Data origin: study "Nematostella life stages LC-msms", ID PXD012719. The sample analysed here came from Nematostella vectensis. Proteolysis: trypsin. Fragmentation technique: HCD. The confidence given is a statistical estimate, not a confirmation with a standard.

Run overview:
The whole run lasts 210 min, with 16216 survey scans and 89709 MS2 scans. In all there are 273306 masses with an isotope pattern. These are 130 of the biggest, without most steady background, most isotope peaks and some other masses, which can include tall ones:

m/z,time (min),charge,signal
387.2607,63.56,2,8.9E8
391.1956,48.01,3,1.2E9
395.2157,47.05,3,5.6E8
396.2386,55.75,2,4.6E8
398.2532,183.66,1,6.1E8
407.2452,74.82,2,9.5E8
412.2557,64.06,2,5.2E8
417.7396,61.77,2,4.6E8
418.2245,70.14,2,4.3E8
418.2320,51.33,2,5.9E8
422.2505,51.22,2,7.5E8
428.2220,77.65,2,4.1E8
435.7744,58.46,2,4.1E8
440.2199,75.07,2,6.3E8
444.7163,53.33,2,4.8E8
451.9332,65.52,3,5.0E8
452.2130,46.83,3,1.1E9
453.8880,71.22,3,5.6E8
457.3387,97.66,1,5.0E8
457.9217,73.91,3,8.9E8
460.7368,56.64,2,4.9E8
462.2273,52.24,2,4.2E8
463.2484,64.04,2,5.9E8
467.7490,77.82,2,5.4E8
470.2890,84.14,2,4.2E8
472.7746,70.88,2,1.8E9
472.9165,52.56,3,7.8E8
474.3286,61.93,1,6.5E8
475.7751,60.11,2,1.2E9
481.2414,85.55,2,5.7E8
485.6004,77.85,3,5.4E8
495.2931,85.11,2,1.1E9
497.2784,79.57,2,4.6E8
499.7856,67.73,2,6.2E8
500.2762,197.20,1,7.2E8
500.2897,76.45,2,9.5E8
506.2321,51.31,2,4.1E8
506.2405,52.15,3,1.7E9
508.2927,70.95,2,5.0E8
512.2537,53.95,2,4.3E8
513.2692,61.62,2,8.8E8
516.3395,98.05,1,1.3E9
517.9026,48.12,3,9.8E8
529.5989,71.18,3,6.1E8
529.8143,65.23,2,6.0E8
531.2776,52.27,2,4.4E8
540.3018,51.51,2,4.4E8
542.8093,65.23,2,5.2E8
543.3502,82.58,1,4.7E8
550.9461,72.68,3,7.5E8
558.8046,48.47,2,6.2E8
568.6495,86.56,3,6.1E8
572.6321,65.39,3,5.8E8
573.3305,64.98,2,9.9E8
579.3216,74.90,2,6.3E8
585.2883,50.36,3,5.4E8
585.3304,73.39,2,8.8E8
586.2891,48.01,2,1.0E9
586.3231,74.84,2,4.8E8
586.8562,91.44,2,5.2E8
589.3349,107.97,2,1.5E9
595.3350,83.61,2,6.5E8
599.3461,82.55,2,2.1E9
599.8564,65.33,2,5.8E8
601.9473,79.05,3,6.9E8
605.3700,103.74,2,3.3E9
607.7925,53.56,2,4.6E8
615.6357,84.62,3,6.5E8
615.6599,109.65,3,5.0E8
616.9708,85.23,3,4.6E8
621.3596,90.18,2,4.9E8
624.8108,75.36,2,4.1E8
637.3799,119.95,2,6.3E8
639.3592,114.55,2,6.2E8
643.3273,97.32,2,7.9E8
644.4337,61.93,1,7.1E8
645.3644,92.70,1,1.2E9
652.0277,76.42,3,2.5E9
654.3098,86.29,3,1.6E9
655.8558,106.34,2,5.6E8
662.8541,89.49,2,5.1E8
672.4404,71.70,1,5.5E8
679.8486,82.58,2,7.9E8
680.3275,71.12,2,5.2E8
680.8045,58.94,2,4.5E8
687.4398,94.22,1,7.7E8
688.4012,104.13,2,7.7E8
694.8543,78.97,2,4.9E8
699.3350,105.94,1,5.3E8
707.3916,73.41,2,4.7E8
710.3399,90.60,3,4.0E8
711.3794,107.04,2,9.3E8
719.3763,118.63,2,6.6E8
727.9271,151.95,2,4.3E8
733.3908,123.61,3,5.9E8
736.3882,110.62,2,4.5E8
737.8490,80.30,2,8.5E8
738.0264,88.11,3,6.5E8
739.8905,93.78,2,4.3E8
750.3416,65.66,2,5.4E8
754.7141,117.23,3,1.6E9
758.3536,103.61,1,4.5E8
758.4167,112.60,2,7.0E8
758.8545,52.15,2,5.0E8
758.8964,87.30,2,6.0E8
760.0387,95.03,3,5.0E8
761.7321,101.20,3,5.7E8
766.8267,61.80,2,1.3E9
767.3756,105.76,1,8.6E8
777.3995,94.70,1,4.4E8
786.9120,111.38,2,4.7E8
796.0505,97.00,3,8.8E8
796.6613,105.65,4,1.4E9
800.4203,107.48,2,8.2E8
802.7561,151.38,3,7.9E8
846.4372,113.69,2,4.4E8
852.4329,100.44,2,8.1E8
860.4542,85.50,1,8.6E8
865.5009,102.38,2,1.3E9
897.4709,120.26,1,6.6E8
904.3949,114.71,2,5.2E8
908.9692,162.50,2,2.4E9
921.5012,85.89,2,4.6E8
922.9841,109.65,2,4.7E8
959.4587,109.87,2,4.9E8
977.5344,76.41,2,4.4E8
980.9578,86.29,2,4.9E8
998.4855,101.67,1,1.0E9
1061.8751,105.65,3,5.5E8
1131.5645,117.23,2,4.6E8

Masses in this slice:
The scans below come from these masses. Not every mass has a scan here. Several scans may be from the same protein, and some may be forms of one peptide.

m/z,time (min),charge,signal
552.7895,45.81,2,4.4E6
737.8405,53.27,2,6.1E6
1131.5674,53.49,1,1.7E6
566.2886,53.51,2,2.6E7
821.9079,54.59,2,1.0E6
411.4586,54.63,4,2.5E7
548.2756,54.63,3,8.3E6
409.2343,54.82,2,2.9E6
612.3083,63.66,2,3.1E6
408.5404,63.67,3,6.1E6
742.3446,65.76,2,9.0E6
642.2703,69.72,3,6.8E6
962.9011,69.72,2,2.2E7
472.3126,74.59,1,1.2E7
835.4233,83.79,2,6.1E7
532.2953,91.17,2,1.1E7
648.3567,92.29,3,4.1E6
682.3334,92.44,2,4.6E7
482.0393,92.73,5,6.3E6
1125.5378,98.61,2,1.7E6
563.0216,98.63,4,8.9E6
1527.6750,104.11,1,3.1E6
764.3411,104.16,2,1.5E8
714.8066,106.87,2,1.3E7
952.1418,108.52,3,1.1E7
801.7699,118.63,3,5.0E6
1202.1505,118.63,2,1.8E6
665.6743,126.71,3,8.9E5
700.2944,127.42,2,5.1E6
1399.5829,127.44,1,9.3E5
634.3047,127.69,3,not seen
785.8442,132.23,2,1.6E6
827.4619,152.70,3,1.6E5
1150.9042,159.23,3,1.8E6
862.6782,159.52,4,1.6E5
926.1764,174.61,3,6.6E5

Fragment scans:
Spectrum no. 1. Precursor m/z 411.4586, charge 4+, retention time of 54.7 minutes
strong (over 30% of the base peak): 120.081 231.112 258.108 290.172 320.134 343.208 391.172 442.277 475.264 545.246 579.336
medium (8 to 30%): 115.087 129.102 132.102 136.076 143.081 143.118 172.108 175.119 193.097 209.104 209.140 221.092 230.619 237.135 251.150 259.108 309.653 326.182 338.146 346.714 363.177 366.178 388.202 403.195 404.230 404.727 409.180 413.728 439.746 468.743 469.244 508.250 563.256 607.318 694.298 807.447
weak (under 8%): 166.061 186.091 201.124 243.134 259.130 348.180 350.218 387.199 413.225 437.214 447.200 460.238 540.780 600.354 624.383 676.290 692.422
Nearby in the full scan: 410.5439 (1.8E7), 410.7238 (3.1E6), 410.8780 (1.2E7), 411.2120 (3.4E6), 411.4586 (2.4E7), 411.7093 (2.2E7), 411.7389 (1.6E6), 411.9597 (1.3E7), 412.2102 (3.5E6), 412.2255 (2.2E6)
Assignment: EAHAPGMAADIHVPAR - very strong, 99%
From: Peptidase M14 domain-containing protein (NEMVEDRAFT_v1g98336, A7RYY0)
Marked peaks:
175.119 y1+ +R
343.208 y3+ +PA
172.108 y3++
442.277 y4+ +V
579.336 y5+ +H
290.172 y5++
692.422 y6+ +I
346.714 y6++
807.447 y7+ +D
404.230 y7++
439.746 y8++ +A
475.264 y9++ +A
540.780 y10++ +M
338.146 b3+ +EAH
409.180 b4+ +A
563.256 b6+ +PG
694.298 b7+ +M
326.182 y3-NH3+
320.134 b3-H2O+
391.172 b4-H2O+
545.246 b6-H2O+
676.290 b7-H2O+
115.087 int AA-CO
143.081 int AA
209.104 int AH
209.140 int HV-CO
237.135 int HV
251.150 int IH
258.108 int AAD
350.218 int IHV
363.177 int HAPG
366.178 int DIH
437.214 int ADIH

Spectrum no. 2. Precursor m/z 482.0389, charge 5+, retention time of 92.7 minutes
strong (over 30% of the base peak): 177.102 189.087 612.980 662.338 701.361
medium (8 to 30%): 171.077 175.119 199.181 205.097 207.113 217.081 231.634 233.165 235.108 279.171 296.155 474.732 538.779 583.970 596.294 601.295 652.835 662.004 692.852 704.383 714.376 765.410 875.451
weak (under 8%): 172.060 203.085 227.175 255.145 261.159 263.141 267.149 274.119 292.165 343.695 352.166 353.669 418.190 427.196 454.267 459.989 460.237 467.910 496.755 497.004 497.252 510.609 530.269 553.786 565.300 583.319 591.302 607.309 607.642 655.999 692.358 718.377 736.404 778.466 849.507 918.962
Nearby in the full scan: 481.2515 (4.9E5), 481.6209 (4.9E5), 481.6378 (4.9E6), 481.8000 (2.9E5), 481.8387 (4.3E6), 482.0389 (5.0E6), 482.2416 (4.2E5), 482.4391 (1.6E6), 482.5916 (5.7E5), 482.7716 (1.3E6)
Assignment: SEGFFSGYKPLDKIEDEMRR at M+2 - very strong, 99%
From: Peptidase M14 domain-containing protein (NEMVEDRAFT_v1g98336, A7RYY0)
Marked peaks:
175.119 y1+ +R
231.634 y3++ +MR
591.302 y4+ +E
296.155 y4++
353.669 y5++ +D
418.190 y6++ +E
474.732 y7++ +I
538.779 y8++ +K
596.294 y9++ +D
652.835 y10++ +L
701.361 y11++ +P
467.910 y11+++
765.410 y12++ +K
510.609 y12+++
875.451 y14++ +GY
583.970 y14+++
918.962 y15++ +S
612.980 y15+++
662.004 y16+++ +F
217.081 b2+ +SE
530.269 y8-NH3++
692.358 y11-H2O++
692.852 y11-NH3++
189.087 a2+
177.102 int GF-CO
205.097 int GF
207.113 int FS-CO
235.108 int FS
292.165 int YK
352.166 int GFF
454.267 int KPLD
662.338 y16+++ isotope

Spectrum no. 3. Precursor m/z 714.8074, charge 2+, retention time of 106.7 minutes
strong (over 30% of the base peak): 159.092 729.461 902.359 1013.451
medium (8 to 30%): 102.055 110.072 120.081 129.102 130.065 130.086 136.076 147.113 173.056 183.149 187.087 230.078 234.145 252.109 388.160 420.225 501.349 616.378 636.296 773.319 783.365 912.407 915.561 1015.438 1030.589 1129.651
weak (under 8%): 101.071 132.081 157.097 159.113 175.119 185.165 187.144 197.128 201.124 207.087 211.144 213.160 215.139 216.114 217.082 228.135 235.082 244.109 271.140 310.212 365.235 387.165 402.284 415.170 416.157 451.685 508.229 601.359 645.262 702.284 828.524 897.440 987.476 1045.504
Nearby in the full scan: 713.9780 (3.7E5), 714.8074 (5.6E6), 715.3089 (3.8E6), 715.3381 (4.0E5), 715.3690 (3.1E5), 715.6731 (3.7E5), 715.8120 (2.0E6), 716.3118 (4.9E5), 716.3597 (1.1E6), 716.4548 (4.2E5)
Assignment: DGGWTEFSEWSK - very strong, 99%
From: Uncharacterized protein (NEMVEDRAFT_v1g121670, A7SKJ0)
Marked peaks:
147.113 y1+ +K
234.145 y2+ +S
420.225 y3+ +W
636.296 y5+ +SE
783.365 y6+ +F
912.407 y7+ +E
1013.451 y8+ +T
173.056 b2+ +DG
230.078 b3+ +G
416.157 b4+ +W
129.102 y1-H2O+
130.086 y1-NH3+
388.160 a4+
102.055 immonium E
120.081 immonium F
159.092 immonium W

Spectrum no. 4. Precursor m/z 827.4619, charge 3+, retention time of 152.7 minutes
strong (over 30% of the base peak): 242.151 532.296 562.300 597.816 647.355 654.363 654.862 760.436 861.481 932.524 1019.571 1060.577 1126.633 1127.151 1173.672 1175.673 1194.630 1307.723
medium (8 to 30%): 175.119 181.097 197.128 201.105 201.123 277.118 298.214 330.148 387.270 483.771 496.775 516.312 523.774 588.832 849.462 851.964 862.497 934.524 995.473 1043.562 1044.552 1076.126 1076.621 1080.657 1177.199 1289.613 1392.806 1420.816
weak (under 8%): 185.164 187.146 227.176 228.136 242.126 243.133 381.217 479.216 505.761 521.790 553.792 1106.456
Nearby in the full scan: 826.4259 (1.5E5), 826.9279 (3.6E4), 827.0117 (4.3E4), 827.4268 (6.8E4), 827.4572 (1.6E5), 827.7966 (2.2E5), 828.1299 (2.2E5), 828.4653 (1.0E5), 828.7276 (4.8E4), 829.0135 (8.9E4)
Assignment: MPTLADRPQLAIIQATIMEVLR - very strong, 99%
From: Steroid 21-hydroxylase (NEMVEDRAFT_v1g164344, A7RYZ4)
Marked peaks:
175.119 y1+ +R
387.270 y3+ +VL
516.312 y4+ +E
647.355 y5+ +M
760.436 y6+ +I
861.481 y7+ +T
932.524 y8+ +A
1060.577 y9+ +Q
1173.672 y10+ +I
1019.571 y18++
1076.126 y19++ +L
1126.633 y20++ +T
330.148 b3+ +MPT
505.761 b9++
562.300 b10++ +L
1194.630 b11+ +A
597.816 b11++
1307.723 b12+ +I
654.363 b12++
1420.816 b13+ +I
1043.562 y9-NH3+
521.790 y9-H2O++
553.792 b10-NH3++
851.964 b16-H2O++
201.105 a2+
1392.806 a13+
227.176 int II
242.151 int QL
298.214 int LAI
654.862 b12++ isotope

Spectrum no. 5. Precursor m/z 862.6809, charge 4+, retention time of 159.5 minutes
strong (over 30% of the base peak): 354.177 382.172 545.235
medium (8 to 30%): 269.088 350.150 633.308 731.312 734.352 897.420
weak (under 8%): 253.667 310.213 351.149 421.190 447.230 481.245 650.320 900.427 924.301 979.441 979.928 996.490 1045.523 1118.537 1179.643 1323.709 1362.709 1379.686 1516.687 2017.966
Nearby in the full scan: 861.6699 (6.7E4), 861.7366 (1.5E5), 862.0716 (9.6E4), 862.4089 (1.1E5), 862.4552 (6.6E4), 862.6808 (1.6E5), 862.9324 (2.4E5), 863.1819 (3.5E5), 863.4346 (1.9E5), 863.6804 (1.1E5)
Assignment: SVTEVLDKMDFIIMPVLNADGYVYTWTGNR - weak, 60%
From: Peptidase M14 domain-containing protein (NEMVEDRAFT_v1g98336, A7RYY0), if the peptide is right
Marked peaks:
447.230 y4+
633.308 y5+ +W
734.352 y6+ +T
897.420 y7+ +Y
996.490 y8+ +V
1516.687 y13+
1118.537 b10+

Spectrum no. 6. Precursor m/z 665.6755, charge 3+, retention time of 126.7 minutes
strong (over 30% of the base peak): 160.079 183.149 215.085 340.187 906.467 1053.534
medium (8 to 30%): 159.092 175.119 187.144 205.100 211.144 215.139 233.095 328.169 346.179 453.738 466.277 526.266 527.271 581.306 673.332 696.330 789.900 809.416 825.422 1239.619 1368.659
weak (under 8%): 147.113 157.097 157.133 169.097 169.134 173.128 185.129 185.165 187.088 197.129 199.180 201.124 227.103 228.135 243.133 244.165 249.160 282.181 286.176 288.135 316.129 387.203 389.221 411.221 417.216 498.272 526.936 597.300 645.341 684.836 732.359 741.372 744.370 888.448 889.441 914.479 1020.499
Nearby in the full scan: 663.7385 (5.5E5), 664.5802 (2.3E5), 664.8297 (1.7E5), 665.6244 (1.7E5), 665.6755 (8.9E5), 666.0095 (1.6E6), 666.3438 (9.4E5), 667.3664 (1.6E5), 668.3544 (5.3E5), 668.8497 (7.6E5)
Assignment: no reliable match

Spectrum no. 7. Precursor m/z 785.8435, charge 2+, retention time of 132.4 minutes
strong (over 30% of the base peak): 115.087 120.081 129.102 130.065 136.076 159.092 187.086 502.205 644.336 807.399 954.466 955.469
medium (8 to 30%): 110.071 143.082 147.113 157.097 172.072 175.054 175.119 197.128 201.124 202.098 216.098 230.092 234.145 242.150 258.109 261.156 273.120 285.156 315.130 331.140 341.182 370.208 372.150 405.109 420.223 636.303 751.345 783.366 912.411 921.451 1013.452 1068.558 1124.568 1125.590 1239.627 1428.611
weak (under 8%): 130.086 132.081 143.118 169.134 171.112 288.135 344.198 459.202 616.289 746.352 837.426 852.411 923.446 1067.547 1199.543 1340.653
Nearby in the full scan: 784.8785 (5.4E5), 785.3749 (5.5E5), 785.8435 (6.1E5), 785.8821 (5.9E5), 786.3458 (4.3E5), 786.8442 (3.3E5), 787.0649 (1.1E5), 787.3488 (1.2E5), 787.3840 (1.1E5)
Relative to scan 3, this peptide measures about 142.07 Da heavier. Shared peaks include that scan's y1+, y2+, y3+, y5+, y6+, y7+ and y8+. Moved by the same mass: scan 3's b2+ to 315.130 (b3+ here), b3+ to 372.150 (b4+ here).
Assignment: (+43.01)-VDGGWTEFSEWSK - strong, 90%
From: Uncharacterized protein (NEMVEDRAFT_v1g121670, A7SKJ0)
Marked peaks:
147.113 y1+ +K
234.145 y2+ +S
420.223 y3+ +W
636.303 y5+ +SE
783.366 y6+ +F
912.411 y7+ +E
1013.452 y8+ +T
1199.543 y9+ +W
1428.611 y12+ +DGG
143.082 b1+ +(+43.01)-V
258.109 b2+ +D
315.130 b3+ +G
372.150 b4+ +G
129.102 y1-H2O+
130.086 y1-NH3+
115.087 a1+
120.081 immonium F
159.092 immonium W

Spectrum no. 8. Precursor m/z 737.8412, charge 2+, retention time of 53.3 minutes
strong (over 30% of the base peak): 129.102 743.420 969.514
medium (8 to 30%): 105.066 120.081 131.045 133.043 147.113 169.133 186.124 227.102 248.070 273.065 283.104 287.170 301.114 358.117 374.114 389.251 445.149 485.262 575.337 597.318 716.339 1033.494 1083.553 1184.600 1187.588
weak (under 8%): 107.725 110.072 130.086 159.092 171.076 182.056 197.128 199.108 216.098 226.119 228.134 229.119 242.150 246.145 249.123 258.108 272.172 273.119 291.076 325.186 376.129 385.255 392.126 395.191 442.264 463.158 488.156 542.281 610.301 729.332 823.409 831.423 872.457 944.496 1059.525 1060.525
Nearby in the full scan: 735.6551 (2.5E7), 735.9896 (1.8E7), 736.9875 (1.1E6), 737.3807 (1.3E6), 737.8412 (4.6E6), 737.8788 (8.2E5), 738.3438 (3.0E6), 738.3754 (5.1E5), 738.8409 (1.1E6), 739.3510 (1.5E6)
Assignment: (+43.01)-SC(+57.02)TNPEPAWGGKK - strong, 90%
From: Uncharacterized protein (NEMVEDRAFT_v1g121670, A7SKJ0)
Marked peaks:
147.113 y1+ +K
389.251 y4+ +GGK
575.337 y5+ +W
743.420 y7+ +PA
872.457 y8+ +E
969.514 y9+ +P
485.262 y9++
1083.553 y10+ +N
542.281 y10++
1184.600 y11+ +T
131.045 b1+ +(+43.01)-S
291.076 b2+ +C(+57.02)
392.126 b3+ +T
129.102 y1-H2O+
130.086 y1-NH3+
273.065 b2-H2O+
374.114 b3-H2O+
488.156 b4-H2O+
729.332 prec-NH3++
186.124 int GK
199.108 int PE-CO
216.098 int TN
227.102 int PE
358.117 int C(+57.02)TN-H2O
376.129 int C(+57.02)TN
395.191 int PEPA
597.318 int PAWGGK
133.043 immonium C(cam)
159.092 immonium W

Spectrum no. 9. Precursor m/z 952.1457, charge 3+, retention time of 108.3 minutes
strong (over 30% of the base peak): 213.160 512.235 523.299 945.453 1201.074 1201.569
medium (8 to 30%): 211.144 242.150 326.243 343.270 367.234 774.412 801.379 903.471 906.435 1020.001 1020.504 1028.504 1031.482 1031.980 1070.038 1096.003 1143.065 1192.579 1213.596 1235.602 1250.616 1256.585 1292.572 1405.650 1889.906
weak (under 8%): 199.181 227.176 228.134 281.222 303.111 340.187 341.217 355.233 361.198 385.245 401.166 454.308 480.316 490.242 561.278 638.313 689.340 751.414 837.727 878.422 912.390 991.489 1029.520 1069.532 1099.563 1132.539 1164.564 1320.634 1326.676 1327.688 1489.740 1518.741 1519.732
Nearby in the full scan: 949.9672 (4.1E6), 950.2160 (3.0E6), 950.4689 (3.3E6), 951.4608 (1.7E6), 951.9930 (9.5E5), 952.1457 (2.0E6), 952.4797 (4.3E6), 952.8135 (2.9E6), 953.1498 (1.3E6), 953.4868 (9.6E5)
Assignment: VLLQPIEGDPTSDYINANYLDGYRK - very strong, 99%
From: Protein-tyrosine-phosphatase (NEMVEDRAFT_v1g92641, A7RT25)
Marked peaks:
523.299 y4+
751.414 y6+ +LD
1028.504 y8+ +NY
1099.563 y9+ +A
1213.596 y10+ +N
1326.676 y11+ +I
1489.740 y12+ +Y
1889.906 y16+
945.453 y16++
1031.482 y18++ +GD
1096.003 y19++ +E
1201.074 y21++ +PI
213.160 b2+ +VL
326.243 b3+ +L
454.308 b4+ +Q
1256.585 y22-NH3++
340.187 int PIE
355.233 int LLQ
401.166 int DPTS
512.235 int PIEGD
1031.980 y18++ isotope
1201.569 y21++ isotope
1327.688 y11+ isotope

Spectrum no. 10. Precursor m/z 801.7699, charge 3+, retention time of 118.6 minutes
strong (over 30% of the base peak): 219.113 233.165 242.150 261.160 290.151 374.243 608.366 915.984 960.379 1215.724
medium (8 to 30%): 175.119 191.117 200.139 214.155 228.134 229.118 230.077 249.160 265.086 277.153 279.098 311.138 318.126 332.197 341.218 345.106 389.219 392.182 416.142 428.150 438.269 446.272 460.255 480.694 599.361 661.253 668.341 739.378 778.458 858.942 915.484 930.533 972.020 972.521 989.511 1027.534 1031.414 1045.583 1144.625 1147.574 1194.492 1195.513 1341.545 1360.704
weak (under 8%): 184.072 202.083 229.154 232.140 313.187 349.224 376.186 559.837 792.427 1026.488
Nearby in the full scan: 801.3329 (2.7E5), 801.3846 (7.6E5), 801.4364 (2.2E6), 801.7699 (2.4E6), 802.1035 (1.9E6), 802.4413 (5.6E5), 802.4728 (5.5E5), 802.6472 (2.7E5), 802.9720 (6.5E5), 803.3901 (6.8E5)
Assignment: FAIQIIDLQSEVDNEKLTLGR at M+1 - very strong, 99%
From: Peptidase M14 domain-containing protein (NEMVEDRAFT_v1g98336, A7RYY0)
Marked peaks:
175.119 y1+ +R
232.140 y2+ +G
446.272 y4+ +TL
930.533 y8+
1144.625 y10+ +VD
1360.704 y12+ +SE
858.942 y15++ +DLQ
915.484 y16++ +I
972.020 y17++ +I
219.113 b2+ +FA
332.197 b3+ +I
460.255 b4+ +Q
792.427 y14-H2O++
191.117 a2+
915.984 y16++ isotope
972.521 y17++ isotope

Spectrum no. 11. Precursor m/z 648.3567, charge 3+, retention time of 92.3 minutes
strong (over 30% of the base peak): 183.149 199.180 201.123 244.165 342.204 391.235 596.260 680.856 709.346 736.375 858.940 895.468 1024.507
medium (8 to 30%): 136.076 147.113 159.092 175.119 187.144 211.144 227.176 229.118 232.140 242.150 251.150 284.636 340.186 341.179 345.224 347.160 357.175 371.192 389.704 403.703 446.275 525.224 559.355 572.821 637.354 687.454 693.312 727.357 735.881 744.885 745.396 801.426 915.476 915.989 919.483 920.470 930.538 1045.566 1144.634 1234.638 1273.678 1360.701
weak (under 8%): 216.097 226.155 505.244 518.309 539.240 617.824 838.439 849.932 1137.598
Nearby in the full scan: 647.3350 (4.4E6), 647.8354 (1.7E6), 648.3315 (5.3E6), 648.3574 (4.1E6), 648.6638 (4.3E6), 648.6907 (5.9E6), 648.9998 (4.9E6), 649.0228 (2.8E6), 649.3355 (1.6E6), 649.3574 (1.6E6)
Assignment: IIDLQSEVDNEKLTLGR - very strong, 99%
From: Peptidase M14 domain-containing protein (NEMVEDRAFT_v1g98336, A7RYY0)
Marked peaks:
175.119 y1+ +R
232.140 y2+ +G
345.224 y3+ +L
446.275 y4+ +T
559.355 y5+ +L
687.454 y6+ +K
930.538 y8+ +NE
1045.566 y9+ +D
1144.634 y10+ +V
572.821 y10++
1273.678 y11+ +E
1360.701 y12+ +S
680.856 y12++
744.885 y13++ +Q
801.426 y14++ +L
858.940 y15++ +D
915.476 y16++ +I
227.176 b2+ +II
342.204 b3+ +D
735.881 y13-H2O++
736.375 y13-NH3++
849.932 y15-H2O++
199.180 a2+
201.123 int ID-CO
216.097 int QS
229.118 int ID
242.150 int LQ
357.175 int DLQ

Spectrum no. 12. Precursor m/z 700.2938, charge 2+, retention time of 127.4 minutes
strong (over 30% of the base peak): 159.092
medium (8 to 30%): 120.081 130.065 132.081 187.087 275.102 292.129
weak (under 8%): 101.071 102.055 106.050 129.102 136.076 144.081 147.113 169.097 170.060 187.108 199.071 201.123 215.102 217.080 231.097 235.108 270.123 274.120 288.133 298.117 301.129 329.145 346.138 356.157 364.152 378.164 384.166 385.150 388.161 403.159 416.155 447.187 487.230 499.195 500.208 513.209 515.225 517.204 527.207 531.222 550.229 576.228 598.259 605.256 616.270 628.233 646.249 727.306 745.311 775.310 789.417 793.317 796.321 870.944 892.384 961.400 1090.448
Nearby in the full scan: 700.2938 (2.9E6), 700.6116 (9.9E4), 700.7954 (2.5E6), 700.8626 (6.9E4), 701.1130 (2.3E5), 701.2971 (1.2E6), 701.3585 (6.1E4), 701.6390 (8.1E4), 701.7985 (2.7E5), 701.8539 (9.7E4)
Assignment: VDGGWTEFSEWS - very strong, 99%
From: Uncharacterized protein (NEMVEDRAFT_v1g121670, A7SKJ0)
Marked peaks:
106.050 y1+ +S
292.129 y2+ +W
215.102 b2+ +VD
329.145 b4+ +GG
515.225 b5+ +W
616.270 b6+ +T
745.311 b7+ +E
892.384 b8+ +F
274.120 y2-H2O+
403.159 y3-H2O+
598.259 b6-H2O+
727.306 b7-H2O+
961.400 b9-H2O+
1090.448 b10-H2O+
187.108 a2+
487.230 a5+
199.071 int SE-H2O
217.080 int SE
231.097 int TE
235.108 int FS
270.123 int WT-H2O
288.133 int WT
301.129 int GGW
346.138 int EFS-H2O
364.152 int EFS
378.164 int TEF
416.155 int DGGW
550.229 int FSEW
102.055 immonium E
120.081 immonium F
159.092 immonium W

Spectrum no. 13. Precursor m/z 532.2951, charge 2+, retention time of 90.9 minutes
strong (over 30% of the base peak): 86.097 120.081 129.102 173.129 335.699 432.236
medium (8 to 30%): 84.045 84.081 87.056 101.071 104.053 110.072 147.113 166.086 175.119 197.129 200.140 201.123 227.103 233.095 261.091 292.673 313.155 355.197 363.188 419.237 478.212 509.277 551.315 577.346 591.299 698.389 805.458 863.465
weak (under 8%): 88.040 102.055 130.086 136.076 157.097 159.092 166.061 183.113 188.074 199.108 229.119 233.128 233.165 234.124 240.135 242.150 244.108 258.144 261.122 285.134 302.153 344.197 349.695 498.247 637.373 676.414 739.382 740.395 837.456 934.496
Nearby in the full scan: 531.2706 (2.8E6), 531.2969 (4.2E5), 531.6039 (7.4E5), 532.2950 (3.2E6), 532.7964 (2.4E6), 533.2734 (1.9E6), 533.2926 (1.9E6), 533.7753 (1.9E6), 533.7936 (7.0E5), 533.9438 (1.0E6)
Assignment: SLPEKPVFF - strong, 95%
From: Peptidase M14 domain-containing protein (NEMVEDRAFT_v1g98336, A7RYY0)
Marked peaks:
166.086 y1+ +F
313.155 y2+ +F
509.277 y4+ +PV
637.373 y5+ +K
863.465 y7+ +PE
432.236 y7++
201.123 b2+ +SL
183.113 b2-H2O+
173.129 a2+
197.129 int PV
199.108 int PE-CO
227.103 int PE
240.135 int EK-H2O
258.144 int EK
344.197 int PVF
355.197 int PEK
551.315 int PEKPV
698.389 int PEKPVF
84.045 immonium E-H2O
84.081 immonium K-NH3
86.097 immonium L/I
102.055 immonium E
120.081 immonium F

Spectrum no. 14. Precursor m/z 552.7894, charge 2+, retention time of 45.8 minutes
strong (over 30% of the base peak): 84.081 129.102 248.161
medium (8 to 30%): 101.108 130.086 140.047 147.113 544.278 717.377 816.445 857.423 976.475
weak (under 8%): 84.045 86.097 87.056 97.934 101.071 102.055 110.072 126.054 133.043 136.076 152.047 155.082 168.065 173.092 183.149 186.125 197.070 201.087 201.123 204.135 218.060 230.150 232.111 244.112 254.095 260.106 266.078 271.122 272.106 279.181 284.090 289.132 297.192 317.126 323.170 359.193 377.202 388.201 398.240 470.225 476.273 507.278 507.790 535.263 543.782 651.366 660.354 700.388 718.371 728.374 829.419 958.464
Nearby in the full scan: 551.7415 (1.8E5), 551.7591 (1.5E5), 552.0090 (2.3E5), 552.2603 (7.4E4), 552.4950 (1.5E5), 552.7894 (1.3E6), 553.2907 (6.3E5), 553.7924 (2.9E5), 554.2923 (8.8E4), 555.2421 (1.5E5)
Assignment: KC(+57.02)VGPSVETK - very strong, 99%
From: Uncharacterized protein (NEMVEDRAFT_v1g121670, A7SKJ0)
Marked peaks:
147.113 y1+ +K
248.161 y2+ +T
377.202 y3+ +E
476.273 y4+ +V
660.354 y6+ +PS
717.377 y7+ +G
359.193 y7++
816.445 y8+ +V
976.475 y9+ +C(+57.02)
289.132 b2+ +KC(+57.02)
388.201 b3+ +V
728.374 b7+
857.423 b8+ +E
958.464 b9+ +T
129.102 y1-H2O+
130.086 y1-NH3+
230.150 y2-H2O+
271.122 b2-H2O+
272.106 b2-NH3+
101.108 a1+
829.419 a8+
543.782 prec-H2O++
544.278 prec-NH3++
155.082 int GP
232.111 int C(+57.02)V-CO
260.106 int C(+57.02)V
317.126 int C(+57.02)VG
84.045 immonium E-H2O
84.081 immonium K-NH3
102.055 immonium E
133.043 immonium C(cam)

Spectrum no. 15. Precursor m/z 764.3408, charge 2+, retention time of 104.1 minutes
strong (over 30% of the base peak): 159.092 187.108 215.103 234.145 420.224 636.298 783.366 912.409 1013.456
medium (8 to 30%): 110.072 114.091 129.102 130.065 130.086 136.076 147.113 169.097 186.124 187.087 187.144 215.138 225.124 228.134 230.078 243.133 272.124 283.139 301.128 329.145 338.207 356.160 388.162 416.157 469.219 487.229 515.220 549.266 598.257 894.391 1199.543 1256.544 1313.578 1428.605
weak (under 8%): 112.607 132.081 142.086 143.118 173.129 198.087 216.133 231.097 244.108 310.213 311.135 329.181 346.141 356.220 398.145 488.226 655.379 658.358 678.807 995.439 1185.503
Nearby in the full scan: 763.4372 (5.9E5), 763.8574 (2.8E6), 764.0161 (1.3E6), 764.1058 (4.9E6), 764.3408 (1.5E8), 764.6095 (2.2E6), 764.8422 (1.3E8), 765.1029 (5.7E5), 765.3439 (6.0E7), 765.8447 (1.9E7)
Relative to scan 7, this peptide measures about 43.01 Da lighter. The peaks in common include that scan's y2+, y3+, y5+, y6+, y7+, y8+, y9+ and y12+. Moved by the same mass: scan 7's b2+ to 215.103, b3+ to 272.124, b4+ to 329.145.
Assignment: VDGGWTEFSEWSK - very strong, 99%
From: Uncharacterized protein (NEMVEDRAFT_v1g121670, A7SKJ0)
Marked peaks:
147.113 y1+ +K
234.145 y2+ +S
420.224 y3+ +W
549.266 y4+ +E
636.298 y5+ +S
783.366 y6+ +F
912.409 y7+ +E
1013.456 y8+ +T
1199.543 y9+ +W
1313.578 y11+ +GG
1428.605 y12+ +D
215.103 b2+ +VD
272.124 b3+ +G
329.145 b4+ +G
515.220 b5+ +W
129.102 y1-H2O+
130.086 y1-NH3+
216.133 y2-H2O+
894.391 y7-H2O+
995.439 y8-H2O+
311.135 b4-H2O+
598.257 b6-H2O+
187.108 a2+
487.229 a5+
230.078 int DGG
231.097 int TE
244.108 int GW
301.128 int GGW
416.157 int DGGW
159.092 immonium W

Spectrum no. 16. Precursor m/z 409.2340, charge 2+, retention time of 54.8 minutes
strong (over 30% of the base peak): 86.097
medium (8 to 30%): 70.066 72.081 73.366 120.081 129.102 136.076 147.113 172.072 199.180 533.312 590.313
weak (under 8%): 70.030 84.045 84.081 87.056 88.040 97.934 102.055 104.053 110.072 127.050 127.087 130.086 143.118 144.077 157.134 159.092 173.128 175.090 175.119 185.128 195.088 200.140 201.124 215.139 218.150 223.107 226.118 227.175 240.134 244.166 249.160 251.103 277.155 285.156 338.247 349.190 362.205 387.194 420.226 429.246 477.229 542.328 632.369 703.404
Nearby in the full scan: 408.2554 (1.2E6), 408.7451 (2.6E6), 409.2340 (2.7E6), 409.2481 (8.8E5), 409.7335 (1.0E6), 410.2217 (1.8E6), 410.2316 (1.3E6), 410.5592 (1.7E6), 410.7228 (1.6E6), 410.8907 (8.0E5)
Assignment: NGIIAMAK - very strong, 99%
From: Peptidase M14 domain-containing protein (NEMVEDRAFT_v1g98336, A7RYY0)
Marked peaks:
147.113 y1+ +K
218.150 y2+ +A
349.190 y3+ +M
420.226 y4+ +A
533.312 y5+ +I
172.072 b2+ +NG
285.156 b3+ +I
129.102 y1-H2O+
130.086 y1-NH3+
200.140 y2-H2O+
201.124 y2-NH3+
87.056 a1+
144.077 a2+
157.134 int IA-CO
185.128 int IA
199.180 int II-CO
227.175 int II
84.081 immonium K-NH3
86.097 immonium L/I
104.053 immonium M

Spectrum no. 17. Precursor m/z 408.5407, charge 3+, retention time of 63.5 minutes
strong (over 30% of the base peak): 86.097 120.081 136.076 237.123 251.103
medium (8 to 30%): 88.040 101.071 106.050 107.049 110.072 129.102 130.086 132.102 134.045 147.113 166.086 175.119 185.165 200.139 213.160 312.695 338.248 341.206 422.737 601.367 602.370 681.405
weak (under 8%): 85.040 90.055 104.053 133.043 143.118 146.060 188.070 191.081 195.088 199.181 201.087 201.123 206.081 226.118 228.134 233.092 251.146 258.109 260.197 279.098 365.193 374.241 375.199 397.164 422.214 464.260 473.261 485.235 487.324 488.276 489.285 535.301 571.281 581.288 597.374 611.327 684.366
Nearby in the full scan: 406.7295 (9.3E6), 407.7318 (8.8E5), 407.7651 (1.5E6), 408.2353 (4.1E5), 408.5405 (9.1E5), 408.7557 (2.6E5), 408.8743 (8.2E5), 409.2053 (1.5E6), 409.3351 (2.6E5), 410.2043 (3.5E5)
Assignment: DYTYGHLNIK - very strong, 99%
From: Peptidase M14 domain-containing protein (NEMVEDRAFT_v1g98336, A7RYY0)
Marked peaks:
147.113 y1+ +K
260.197 y2+ +I
374.241 y3+ +N
487.324 y4+ +L
312.695 y5++ +H
681.405 y6+ +G
341.206 y6++
422.737 y7++ +Y
473.261 y8++ +T
279.098 b2+ +DY
129.102 y1-H2O+
130.086 y1-NH3+
464.260 y8-H2O++
88.040 a1+
251.103 a2+
195.088 int GH
200.139 int LN-CO
228.134 int LN
365.193 int HLN
422.214 int GHLN
86.097 immonium L/I
110.072 immonium H
136.076 immonium Y

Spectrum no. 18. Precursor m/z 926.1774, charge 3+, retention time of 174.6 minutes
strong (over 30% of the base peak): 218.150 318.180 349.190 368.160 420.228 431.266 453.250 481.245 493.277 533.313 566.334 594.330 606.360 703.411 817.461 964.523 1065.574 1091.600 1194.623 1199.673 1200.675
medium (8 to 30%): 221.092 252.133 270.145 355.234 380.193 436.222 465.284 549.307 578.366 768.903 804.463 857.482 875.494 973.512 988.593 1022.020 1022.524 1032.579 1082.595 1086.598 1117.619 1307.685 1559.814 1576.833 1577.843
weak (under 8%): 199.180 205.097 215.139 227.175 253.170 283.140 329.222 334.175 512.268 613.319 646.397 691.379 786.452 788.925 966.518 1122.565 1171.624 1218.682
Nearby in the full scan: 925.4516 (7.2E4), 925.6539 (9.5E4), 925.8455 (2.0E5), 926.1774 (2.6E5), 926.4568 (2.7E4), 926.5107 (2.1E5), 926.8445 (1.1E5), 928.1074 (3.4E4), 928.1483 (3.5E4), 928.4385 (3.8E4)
Assignment: YGFLLPPGQILPTALETFNGIIAMAK at M+1 - very strong, 99%
From: Peptidase M14 domain-containing protein (NEMVEDRAFT_v1g98336, A7RYY0)
Marked peaks:
218.150 y2+ +AK
349.190 y3+ +M
420.228 y4+ +A
533.313 y5+ +I
646.397 y6+ +I
703.411 y7+ +G
817.461 y8+ +N
964.523 y9+ +F
1065.574 y10+ +T
1194.623 y11+ +E
1576.833 y15+
788.925 y15++
1091.600 y21++
221.092 b2+ +YG
368.160 b3+ +F
481.245 b4+ +L
594.330 b5+ +L
691.379 b6+ +P
973.512 b9+ +PGQ
1086.598 b10+ +I
1199.673 b11+ +L
1559.814 y15-NH3+
1082.595 y21-H2O++
453.250 a4+
566.334 a5+
199.180 int LL-CO
205.097 int GF
227.175 int LL
252.133 int PPG
270.145 int PTA
283.140 int PGQ
318.180 int GFL
355.234 int QIL
380.193 int PPGQ
431.266 int GFLL
493.277 int PPGQI
512.268 int PTALE
606.360 int PPGQIL
613.319 int PTALET
1200.675 b11+ isotope
1577.843 y15+ isotope

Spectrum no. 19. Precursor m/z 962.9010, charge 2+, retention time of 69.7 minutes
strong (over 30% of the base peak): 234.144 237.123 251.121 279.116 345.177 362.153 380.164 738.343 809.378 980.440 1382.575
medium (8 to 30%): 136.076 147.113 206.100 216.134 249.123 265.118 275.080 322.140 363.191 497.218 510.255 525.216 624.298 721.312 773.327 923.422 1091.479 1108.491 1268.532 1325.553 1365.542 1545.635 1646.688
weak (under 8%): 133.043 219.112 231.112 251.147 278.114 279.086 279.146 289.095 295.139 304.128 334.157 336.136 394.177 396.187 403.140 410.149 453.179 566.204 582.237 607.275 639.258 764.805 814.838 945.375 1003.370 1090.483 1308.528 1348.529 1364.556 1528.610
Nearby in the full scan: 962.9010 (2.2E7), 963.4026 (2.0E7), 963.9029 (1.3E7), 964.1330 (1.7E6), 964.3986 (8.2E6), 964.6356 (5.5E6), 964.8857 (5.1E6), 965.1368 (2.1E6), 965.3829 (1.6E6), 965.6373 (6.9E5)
Assignment: MFTYGGC(+57.02)QGNANNFESK - very strong, 99%
From: BPTI/Kunitz inhibitor domain-containing protein (NEMVEDRAFT_v1g113638, A7SCV3)
Marked peaks:
147.113 y1+ +K
234.144 y2+ +S
363.191 y3+ +E
510.255 y4+ +F
624.298 y5+ +N
738.343 y6+ +N
809.378 y7+ +A
923.422 y8+ +N
980.440 y9+ +G
1108.491 y10+ +Q
1268.532 y11+ +C(+57.02)
1325.553 y12+ +G
1382.575 y13+ +G
1545.635 y14+ +Y
773.327 y14++
1646.688 y15+ +T
279.116 b2+ +MF
380.164 b3+ +T
216.134 y2-H2O+
345.177 y3-H2O+
607.275 y5-NH3+
721.312 y6-NH3+
1090.483 y10-H2O+
1091.479 y10-NH3+
1308.528 y12-NH3+
1364.556 y13-H2O+
1365.542 y13-NH3+
1528.610 y14-NH3+
764.805 y14-NH3++
814.838 y15-H2O++
362.153 b3-H2O+
525.216 b4-H2O+
582.237 b5-H2O+
639.258 b6-H2O+
251.121 a2+
231.112 int FT-H2O
237.123 int TY-CO
249.123 int FT
265.118 int TY
275.080 int GGC(+57.02)
278.114 int YGG
289.095 int C(+57.02)Q
304.128 int TYG-H2O
322.140 int TYG
403.140 int GGC(+57.02)Q
133.043 immonium C(cam)
136.076 immonium Y

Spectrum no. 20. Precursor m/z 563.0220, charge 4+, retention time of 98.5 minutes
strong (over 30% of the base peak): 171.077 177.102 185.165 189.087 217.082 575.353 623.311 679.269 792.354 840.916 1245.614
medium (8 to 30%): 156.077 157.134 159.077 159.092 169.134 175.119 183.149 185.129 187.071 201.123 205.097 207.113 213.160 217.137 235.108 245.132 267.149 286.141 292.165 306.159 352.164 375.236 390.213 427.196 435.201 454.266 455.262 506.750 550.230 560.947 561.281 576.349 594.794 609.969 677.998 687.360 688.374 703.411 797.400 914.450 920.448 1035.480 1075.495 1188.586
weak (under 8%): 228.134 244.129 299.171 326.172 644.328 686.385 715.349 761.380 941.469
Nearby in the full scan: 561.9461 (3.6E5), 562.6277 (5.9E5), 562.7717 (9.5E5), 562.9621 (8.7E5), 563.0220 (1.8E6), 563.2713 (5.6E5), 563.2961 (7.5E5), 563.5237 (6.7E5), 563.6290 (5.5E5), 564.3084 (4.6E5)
Assignment: SEGFFSGYKPLDKIEDEMR at M+1 - very strong, 99%
From: Peptidase M14 domain-containing protein (NEMVEDRAFT_v1g98336, A7RYY0)
Marked peaks:
175.119 y1+ +R
306.159 y2+ +M
435.201 y3+ +E
550.230 y4+ +D
679.269 y5+ +E
792.354 y6+ +I
920.448 y7+ +K
1035.480 y8+ +D
1245.614 y10+ +PL
623.311 y10++
687.360 y11++ +K
797.400 y13++ +GY
840.916 y14++ +S
560.947 y14+++
914.450 y15++ +F
609.969 y15+++
677.998 y17+++ +GF
217.082 b2+ +SE
189.087 a2+
159.077 int EG-CO
177.102 int GF-CO
187.071 int EG
205.097 int GF
207.113 int FS-CO
235.108 int FS
244.129 int DK
292.165 int YK
326.172 int PLD
352.164 int GFF
454.266 int KPLD
561.281 y14+++ isotope

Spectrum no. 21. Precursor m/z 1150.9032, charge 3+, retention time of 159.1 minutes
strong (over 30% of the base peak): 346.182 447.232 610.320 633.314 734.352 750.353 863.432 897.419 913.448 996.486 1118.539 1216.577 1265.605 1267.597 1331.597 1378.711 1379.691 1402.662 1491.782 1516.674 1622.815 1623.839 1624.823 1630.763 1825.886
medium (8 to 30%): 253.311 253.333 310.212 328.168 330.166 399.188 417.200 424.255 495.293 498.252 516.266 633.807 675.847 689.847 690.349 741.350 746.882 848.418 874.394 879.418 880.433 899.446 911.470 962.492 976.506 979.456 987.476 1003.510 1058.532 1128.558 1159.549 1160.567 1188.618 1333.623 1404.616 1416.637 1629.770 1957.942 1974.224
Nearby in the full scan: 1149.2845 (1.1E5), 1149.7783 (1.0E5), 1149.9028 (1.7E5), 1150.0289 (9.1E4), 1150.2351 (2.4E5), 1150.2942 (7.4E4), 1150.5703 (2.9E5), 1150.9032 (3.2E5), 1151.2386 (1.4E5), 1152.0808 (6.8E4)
Assignment: SVTEVLDKMDFIIMPVLNADGYVYTWTGNR at M+3 - very strong, 99%
From: Peptidase M14 domain-containing protein (NEMVEDRAFT_v1g98336, A7RYY0)
Marked peaks:
346.182 y3+ +GNR
447.232 y4+ +T
633.314 y5+ +W
734.352 y6+ +T
897.419 y7+ +Y
996.486 y8+ +V
1159.549 y9+ +Y
1216.577 y10+ +G
1331.597 y11+ +D
1402.662 y12+ +A
1516.674 y13+ +N
1629.770 y14+ +L
1825.886 y16+ +PV
913.448 y16++
417.200 b4+
516.266 b5+ +V
1003.510 b9+
1118.539 b10+ +D
1265.605 b11+ +F
1378.711 b12+ +I
689.847 b12++
1491.782 b13+ +I
1622.815 b14+ +M
879.418 y7-H2O+
979.456 y8-NH3+
399.188 b4-H2O+
498.252 b5-H2O+
310.212 int PVL
328.168 int MPV
330.166 int VTE
424.255 int PVLN
495.293 int PVLNA
610.320 int PVLNAD
690.349 b12++ isotope
1630.763 y14+ isotope

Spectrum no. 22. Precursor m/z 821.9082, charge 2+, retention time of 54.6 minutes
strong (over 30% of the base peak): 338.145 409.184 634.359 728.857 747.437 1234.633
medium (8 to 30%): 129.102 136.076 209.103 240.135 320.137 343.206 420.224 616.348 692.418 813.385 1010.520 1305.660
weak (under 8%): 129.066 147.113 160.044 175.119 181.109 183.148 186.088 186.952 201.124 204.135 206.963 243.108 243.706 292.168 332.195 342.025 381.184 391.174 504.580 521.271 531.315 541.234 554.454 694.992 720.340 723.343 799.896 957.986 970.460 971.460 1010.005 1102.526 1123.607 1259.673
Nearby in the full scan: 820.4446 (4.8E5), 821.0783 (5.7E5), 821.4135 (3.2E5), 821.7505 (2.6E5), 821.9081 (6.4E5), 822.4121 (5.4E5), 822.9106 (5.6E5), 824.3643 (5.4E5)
The same neutral mass as scan 1, in a different charge state and at about the same time. Recurring here: scan 1's b3+, b4+, y1+, y3+ and y6+.
Assignment: EAHAPGMAADIHVPAR - strong, 90%
From: Peptidase M14 domain-containing protein (NEMVEDRAFT_v1g98336, A7RYY0)
Marked peaks:
175.119 y1+ +R
343.206 y3+ +PA
692.418 y6+ +IHV
1234.633 y12+
1305.660 y13+ +A
338.145 b3+ +EAH
409.184 b4+ +A
320.137 b3-H2O+
391.174 b4-H2O+
381.184 a4+
813.385 prec-NH3++

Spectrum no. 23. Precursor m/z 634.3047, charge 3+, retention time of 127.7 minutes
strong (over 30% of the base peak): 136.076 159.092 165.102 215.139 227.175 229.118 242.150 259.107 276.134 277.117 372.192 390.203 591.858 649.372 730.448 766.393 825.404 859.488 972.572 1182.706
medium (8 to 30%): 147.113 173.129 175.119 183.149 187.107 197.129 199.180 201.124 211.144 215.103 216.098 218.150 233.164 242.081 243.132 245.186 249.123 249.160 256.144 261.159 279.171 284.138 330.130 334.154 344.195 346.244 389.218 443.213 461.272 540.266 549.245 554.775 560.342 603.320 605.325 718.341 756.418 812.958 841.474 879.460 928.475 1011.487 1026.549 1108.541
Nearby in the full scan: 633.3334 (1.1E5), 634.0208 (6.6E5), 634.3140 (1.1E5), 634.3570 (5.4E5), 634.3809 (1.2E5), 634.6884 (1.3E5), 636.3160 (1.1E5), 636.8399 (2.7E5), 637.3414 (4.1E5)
Assignment: SQFWMIPWGYTTANAK - strong, 95%
From: Peptidase M14 domain-containing protein (NEMVEDRAFT_v1g98336, A7RYY0)
Marked peaks:
147.113 y1+ +K
218.150 y2+ +A
605.325 y6+
825.404 y8+ +GY
1011.487 y9+ +W
1108.541 y10+ +P
554.775 y10++
216.098 b2+ +SQ
549.245 b4+ +FW
201.124 y2-NH3+
136.076 immonium Y
159.092 immonium W

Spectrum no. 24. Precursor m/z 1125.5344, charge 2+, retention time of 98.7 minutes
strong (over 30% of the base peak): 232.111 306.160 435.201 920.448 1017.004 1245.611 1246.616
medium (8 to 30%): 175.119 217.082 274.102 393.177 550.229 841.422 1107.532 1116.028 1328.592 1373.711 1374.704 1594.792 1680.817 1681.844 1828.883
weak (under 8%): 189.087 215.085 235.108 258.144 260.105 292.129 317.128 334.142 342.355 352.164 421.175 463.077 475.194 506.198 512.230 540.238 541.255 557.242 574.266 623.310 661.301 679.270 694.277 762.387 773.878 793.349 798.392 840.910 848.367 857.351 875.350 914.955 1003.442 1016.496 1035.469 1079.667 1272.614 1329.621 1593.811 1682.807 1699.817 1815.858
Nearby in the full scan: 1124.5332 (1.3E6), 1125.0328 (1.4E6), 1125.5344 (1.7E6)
Assignment: SEGFFSGYKPLDKIEDEMR at M+2 - very strong, 99%
From: Peptidase M14 domain-containing protein (NEMVEDRAFT_v1g98336, A7RYY0)
Marked peaks:
175.119 y1+ +R
306.160 y2+ +M
435.201 y3+ +E
550.229 y4+ +D
679.270 y5+ +E
920.448 y7+ +KI
1035.469 y8+ +D
1245.611 y10+ +PL
623.310 y10++
1373.711 y11+ +K
1593.811 y13+ +GY
1680.817 y14+ +S
840.910 y14++
1016.496 y17++ +GFF
217.082 b2+ +SE
274.102 b3+ +G
421.175 b4+ +F
875.350 b8+
1003.442 b9+ +K
1328.592 b12+ +PLD
694.277 b7-H2O+
857.351 b8-H2O+
841.422 b15-NH3++
189.087 a2+
393.177 a4+
1116.028 prec-NH3++
235.108 int FS
292.129 int FSG
334.142 int EGF
352.164 int GFF
1017.004 y17++ isotope
1246.616 y10+ isotope
1374.704 y11+ isotope

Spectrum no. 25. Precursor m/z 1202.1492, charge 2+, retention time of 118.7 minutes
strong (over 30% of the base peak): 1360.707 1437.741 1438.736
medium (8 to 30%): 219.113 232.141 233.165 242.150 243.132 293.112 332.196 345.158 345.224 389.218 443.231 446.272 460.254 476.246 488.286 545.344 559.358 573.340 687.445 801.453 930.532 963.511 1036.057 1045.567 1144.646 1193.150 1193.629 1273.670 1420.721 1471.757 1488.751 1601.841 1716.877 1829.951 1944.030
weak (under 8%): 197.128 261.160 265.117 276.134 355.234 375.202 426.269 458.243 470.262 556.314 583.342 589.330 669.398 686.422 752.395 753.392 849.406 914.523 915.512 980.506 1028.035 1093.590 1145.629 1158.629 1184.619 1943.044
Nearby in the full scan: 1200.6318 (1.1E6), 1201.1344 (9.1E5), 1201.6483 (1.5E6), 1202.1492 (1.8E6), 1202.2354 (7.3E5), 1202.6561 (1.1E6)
Assignment: FAIQIIDLQSEVDNEKLTLGR at M+1 - very strong, 99%
From: Peptidase M14 domain-containing protein (NEMVEDRAFT_v1g98336, A7RYY0)
Marked peaks:
232.141 y2+ +GR
345.224 y3+ +L
446.272 y4+ +T
559.358 y5+ +L
687.445 y6+ +K
930.532 y8+ +NE
1045.567 y9+ +D
1144.646 y10+ +V
1273.670 y11+ +E
1360.707 y12+ +S
1488.751 y13+ +Q
1601.841 y14+ +L
1716.877 y15+ +D
1829.951 y16+ +I
1943.044 y17+ +I
1036.057 y18++ +Q
219.113 b2+ +FA
332.196 b3+ +I
460.254 b4+ +Q
573.340 b5+ +I
686.422 b6+ +I
801.453 b7+ +D
914.523 b8+ +L
1471.757 y13-NH3+
963.511 y17-NH3++
443.231 b4-NH3+
556.314 b5-NH3+
669.398 b6-NH3+
545.344 a5+
1193.150 prec-NH3++
242.150 int IQ
355.234 int IQI
426.269 int AIQI
470.262 int QIID

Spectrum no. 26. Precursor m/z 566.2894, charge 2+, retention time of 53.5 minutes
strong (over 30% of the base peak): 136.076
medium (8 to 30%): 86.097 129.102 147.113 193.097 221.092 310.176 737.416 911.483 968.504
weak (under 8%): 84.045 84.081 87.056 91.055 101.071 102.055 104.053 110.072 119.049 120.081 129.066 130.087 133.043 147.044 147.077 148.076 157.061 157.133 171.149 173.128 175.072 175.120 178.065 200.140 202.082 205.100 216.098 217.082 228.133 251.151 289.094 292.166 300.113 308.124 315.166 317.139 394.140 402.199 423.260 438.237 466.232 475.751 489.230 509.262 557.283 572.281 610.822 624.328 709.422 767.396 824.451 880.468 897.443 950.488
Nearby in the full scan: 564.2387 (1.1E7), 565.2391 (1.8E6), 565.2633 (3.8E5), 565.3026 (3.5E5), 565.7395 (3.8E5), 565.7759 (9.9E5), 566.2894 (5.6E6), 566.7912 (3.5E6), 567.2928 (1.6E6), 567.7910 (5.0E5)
Assignment: YGSSSNIIYK - very strong, 99%
From: Peptidase M14 domain-containing protein (NEMVEDRAFT_v1g98336, A7RYY0)
Marked peaks:
147.113 y1+ +K
310.176 y2+ +Y
423.260 y3+ +I
737.416 y6+ +SNI
824.451 y7+ +S
911.483 y8+ +S
968.504 y9+ +G
221.092 b2+ +YG
308.124 b3+ +S
129.102 y1-H2O+
130.087 y1-NH3+
292.166 y2-H2O+
950.488 y9-H2O+
475.751 y9-H2O++
193.097 a2+
557.283 prec-H2O++
147.077 int SS-CO
157.061 int SS-H2O
175.072 int SS
200.140 int NI-CO
202.082 int SN
228.133 int NI
315.166 int SNI
402.199 int SSNI
84.081 immonium K-NH3
86.097 immonium L/I
87.056 immonium N
136.076 immonium Y

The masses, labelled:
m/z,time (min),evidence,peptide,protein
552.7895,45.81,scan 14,KC(+57.02)VGPSVETK,Uncharacterized protein (A7SKJ0)
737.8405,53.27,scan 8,(+43.01)-SC(+57.02)TNPEPAWGGKK,Uncharacterized protein (A7SKJ0)
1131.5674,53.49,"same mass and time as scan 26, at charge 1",YGSSSNIIYK,Peptidase M14 domain-containing protein (A7RYY0)
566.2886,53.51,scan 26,YGSSSNIIYK,Peptidase M14 domain-containing protein (A7RYY0)
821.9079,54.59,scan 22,EAHAPGMAADIHVPAR,Peptidase M14 domain-containing protein (A7RYY0)
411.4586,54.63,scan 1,EAHAPGMAADIHVPAR,Peptidase M14 domain-containing protein (A7RYY0)
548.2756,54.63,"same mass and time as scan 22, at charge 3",EAHAPGMAADIHVPAR,Peptidase M14 domain-containing protein (A7RYY0)
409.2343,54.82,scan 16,NGIIAMAK,Peptidase M14 domain-containing protein (A7RYY0)
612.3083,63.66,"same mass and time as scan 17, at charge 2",DYTYGHLNIK,Peptidase M14 domain-containing protein (A7RYY0)
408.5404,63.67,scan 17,DYTYGHLNIK,Peptidase M14 domain-containing protein (A7RYY0)
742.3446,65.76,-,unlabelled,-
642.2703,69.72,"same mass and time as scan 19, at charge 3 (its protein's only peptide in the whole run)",MFTYGGC(+57.02)QGNANNFESK,BPTI/Kunitz inhibitor domain-containing protein (A7SCV3) (rests on one peptide)
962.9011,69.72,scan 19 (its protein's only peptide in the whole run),MFTYGGC(+57.02)QGNANNFESK,BPTI/Kunitz inhibitor domain-containing protein (A7SCV3) (rests on one peptide)
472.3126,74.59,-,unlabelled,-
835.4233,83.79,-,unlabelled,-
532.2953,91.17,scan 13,SLPEKPVFF,Peptidase M14 domain-containing protein (A7RYY0)
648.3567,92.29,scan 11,IIDLQSEVDNEKLTLGR,Peptidase M14 domain-containing protein (A7RYY0)
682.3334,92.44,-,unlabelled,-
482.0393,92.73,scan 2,SEGFFSGYKPLDKIEDEMRR at M+2,Peptidase M14 domain-containing protein (A7RYY0)
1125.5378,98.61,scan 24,SEGFFSGYKPLDKIEDEMR at M+2,Peptidase M14 domain-containing protein (A7RYY0)
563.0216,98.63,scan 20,SEGFFSGYKPLDKIEDEMR at M+1,Peptidase M14 domain-containing protein (A7RYY0)
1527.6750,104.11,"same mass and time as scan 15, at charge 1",VDGGWTEFSEWSK,Uncharacterized protein (A7SKJ0)
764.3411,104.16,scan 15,VDGGWTEFSEWSK,Uncharacterized protein (A7SKJ0)
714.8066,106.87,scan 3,DGGWTEFSEWSK,Uncharacterized protein (A7SKJ0)
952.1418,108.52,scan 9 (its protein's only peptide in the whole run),VLLQPIEGDPTSDYINANYLDGYRK,Protein-tyrosine-phosphatase (A7RT25) (rests on one peptide)
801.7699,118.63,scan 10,FAIQIIDLQSEVDNEKLTLGR at M+1,Peptidase M14 domain-containing protein (A7RYY0)
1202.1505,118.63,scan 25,FAIQIIDLQSEVDNEKLTLGR at M+1,Peptidase M14 domain-containing protein (A7RYY0)
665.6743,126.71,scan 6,unlabelled,-
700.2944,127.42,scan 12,VDGGWTEFSEWS,Uncharacterized protein (A7SKJ0)
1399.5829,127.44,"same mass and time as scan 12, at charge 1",VDGGWTEFSEWS,Uncharacterized protein (A7SKJ0)
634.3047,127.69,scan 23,SQFWMIPWGYTTANAK,Peptidase M14 domain-containing protein (A7RYY0)
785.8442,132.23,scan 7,(+43.01)-VDGGWTEFSEWSK,Uncharacterized protein (A7SKJ0)
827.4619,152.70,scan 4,MPTLADRPQLAIIQATIMEVLR,Steroid 21-hydroxylase (A7RYZ4)
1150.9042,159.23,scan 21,SVTEVLDKMDFIIMPVLNADGYVYTWTGNR at M+3,Peptidase M14 domain-containing protein (A7RYY0)
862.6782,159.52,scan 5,SVTEVLDKMDFIIMPVLNADGYVYTWTGNR (uncertain),"Peptidase M14 domain-containing protein (A7RYY0), if the peptide is right"
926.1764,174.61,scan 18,YGFLLPPGQILPTALETFNGIIAMAK at M+1,Peptidase M14 domain-containing protein (A7RYY0)

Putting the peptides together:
- Scans 1, 2, 10, 11, 13, 16, 17, 18, 20, 21, 22, 23, 24, 25 and 26: 12 peptides of Peptidase M14 domain-containing protein (NEMVEDRAFT_v1g98336, A7RYY0). These scans cover residues 35-50, 66-106, 138-146, 178-207, 288-303, 329-338, 345-354 and 367-392 of its 396 residues. Scan 5 may belong here too.
- Scans 3, 7, 8, 12, 14 and 15: 5 peptides of Uncharacterized protein (NEMVEDRAFT_v1g121670, A7SKJ0). These scans cover residues 1-13 and 28-49 of its 59 residues.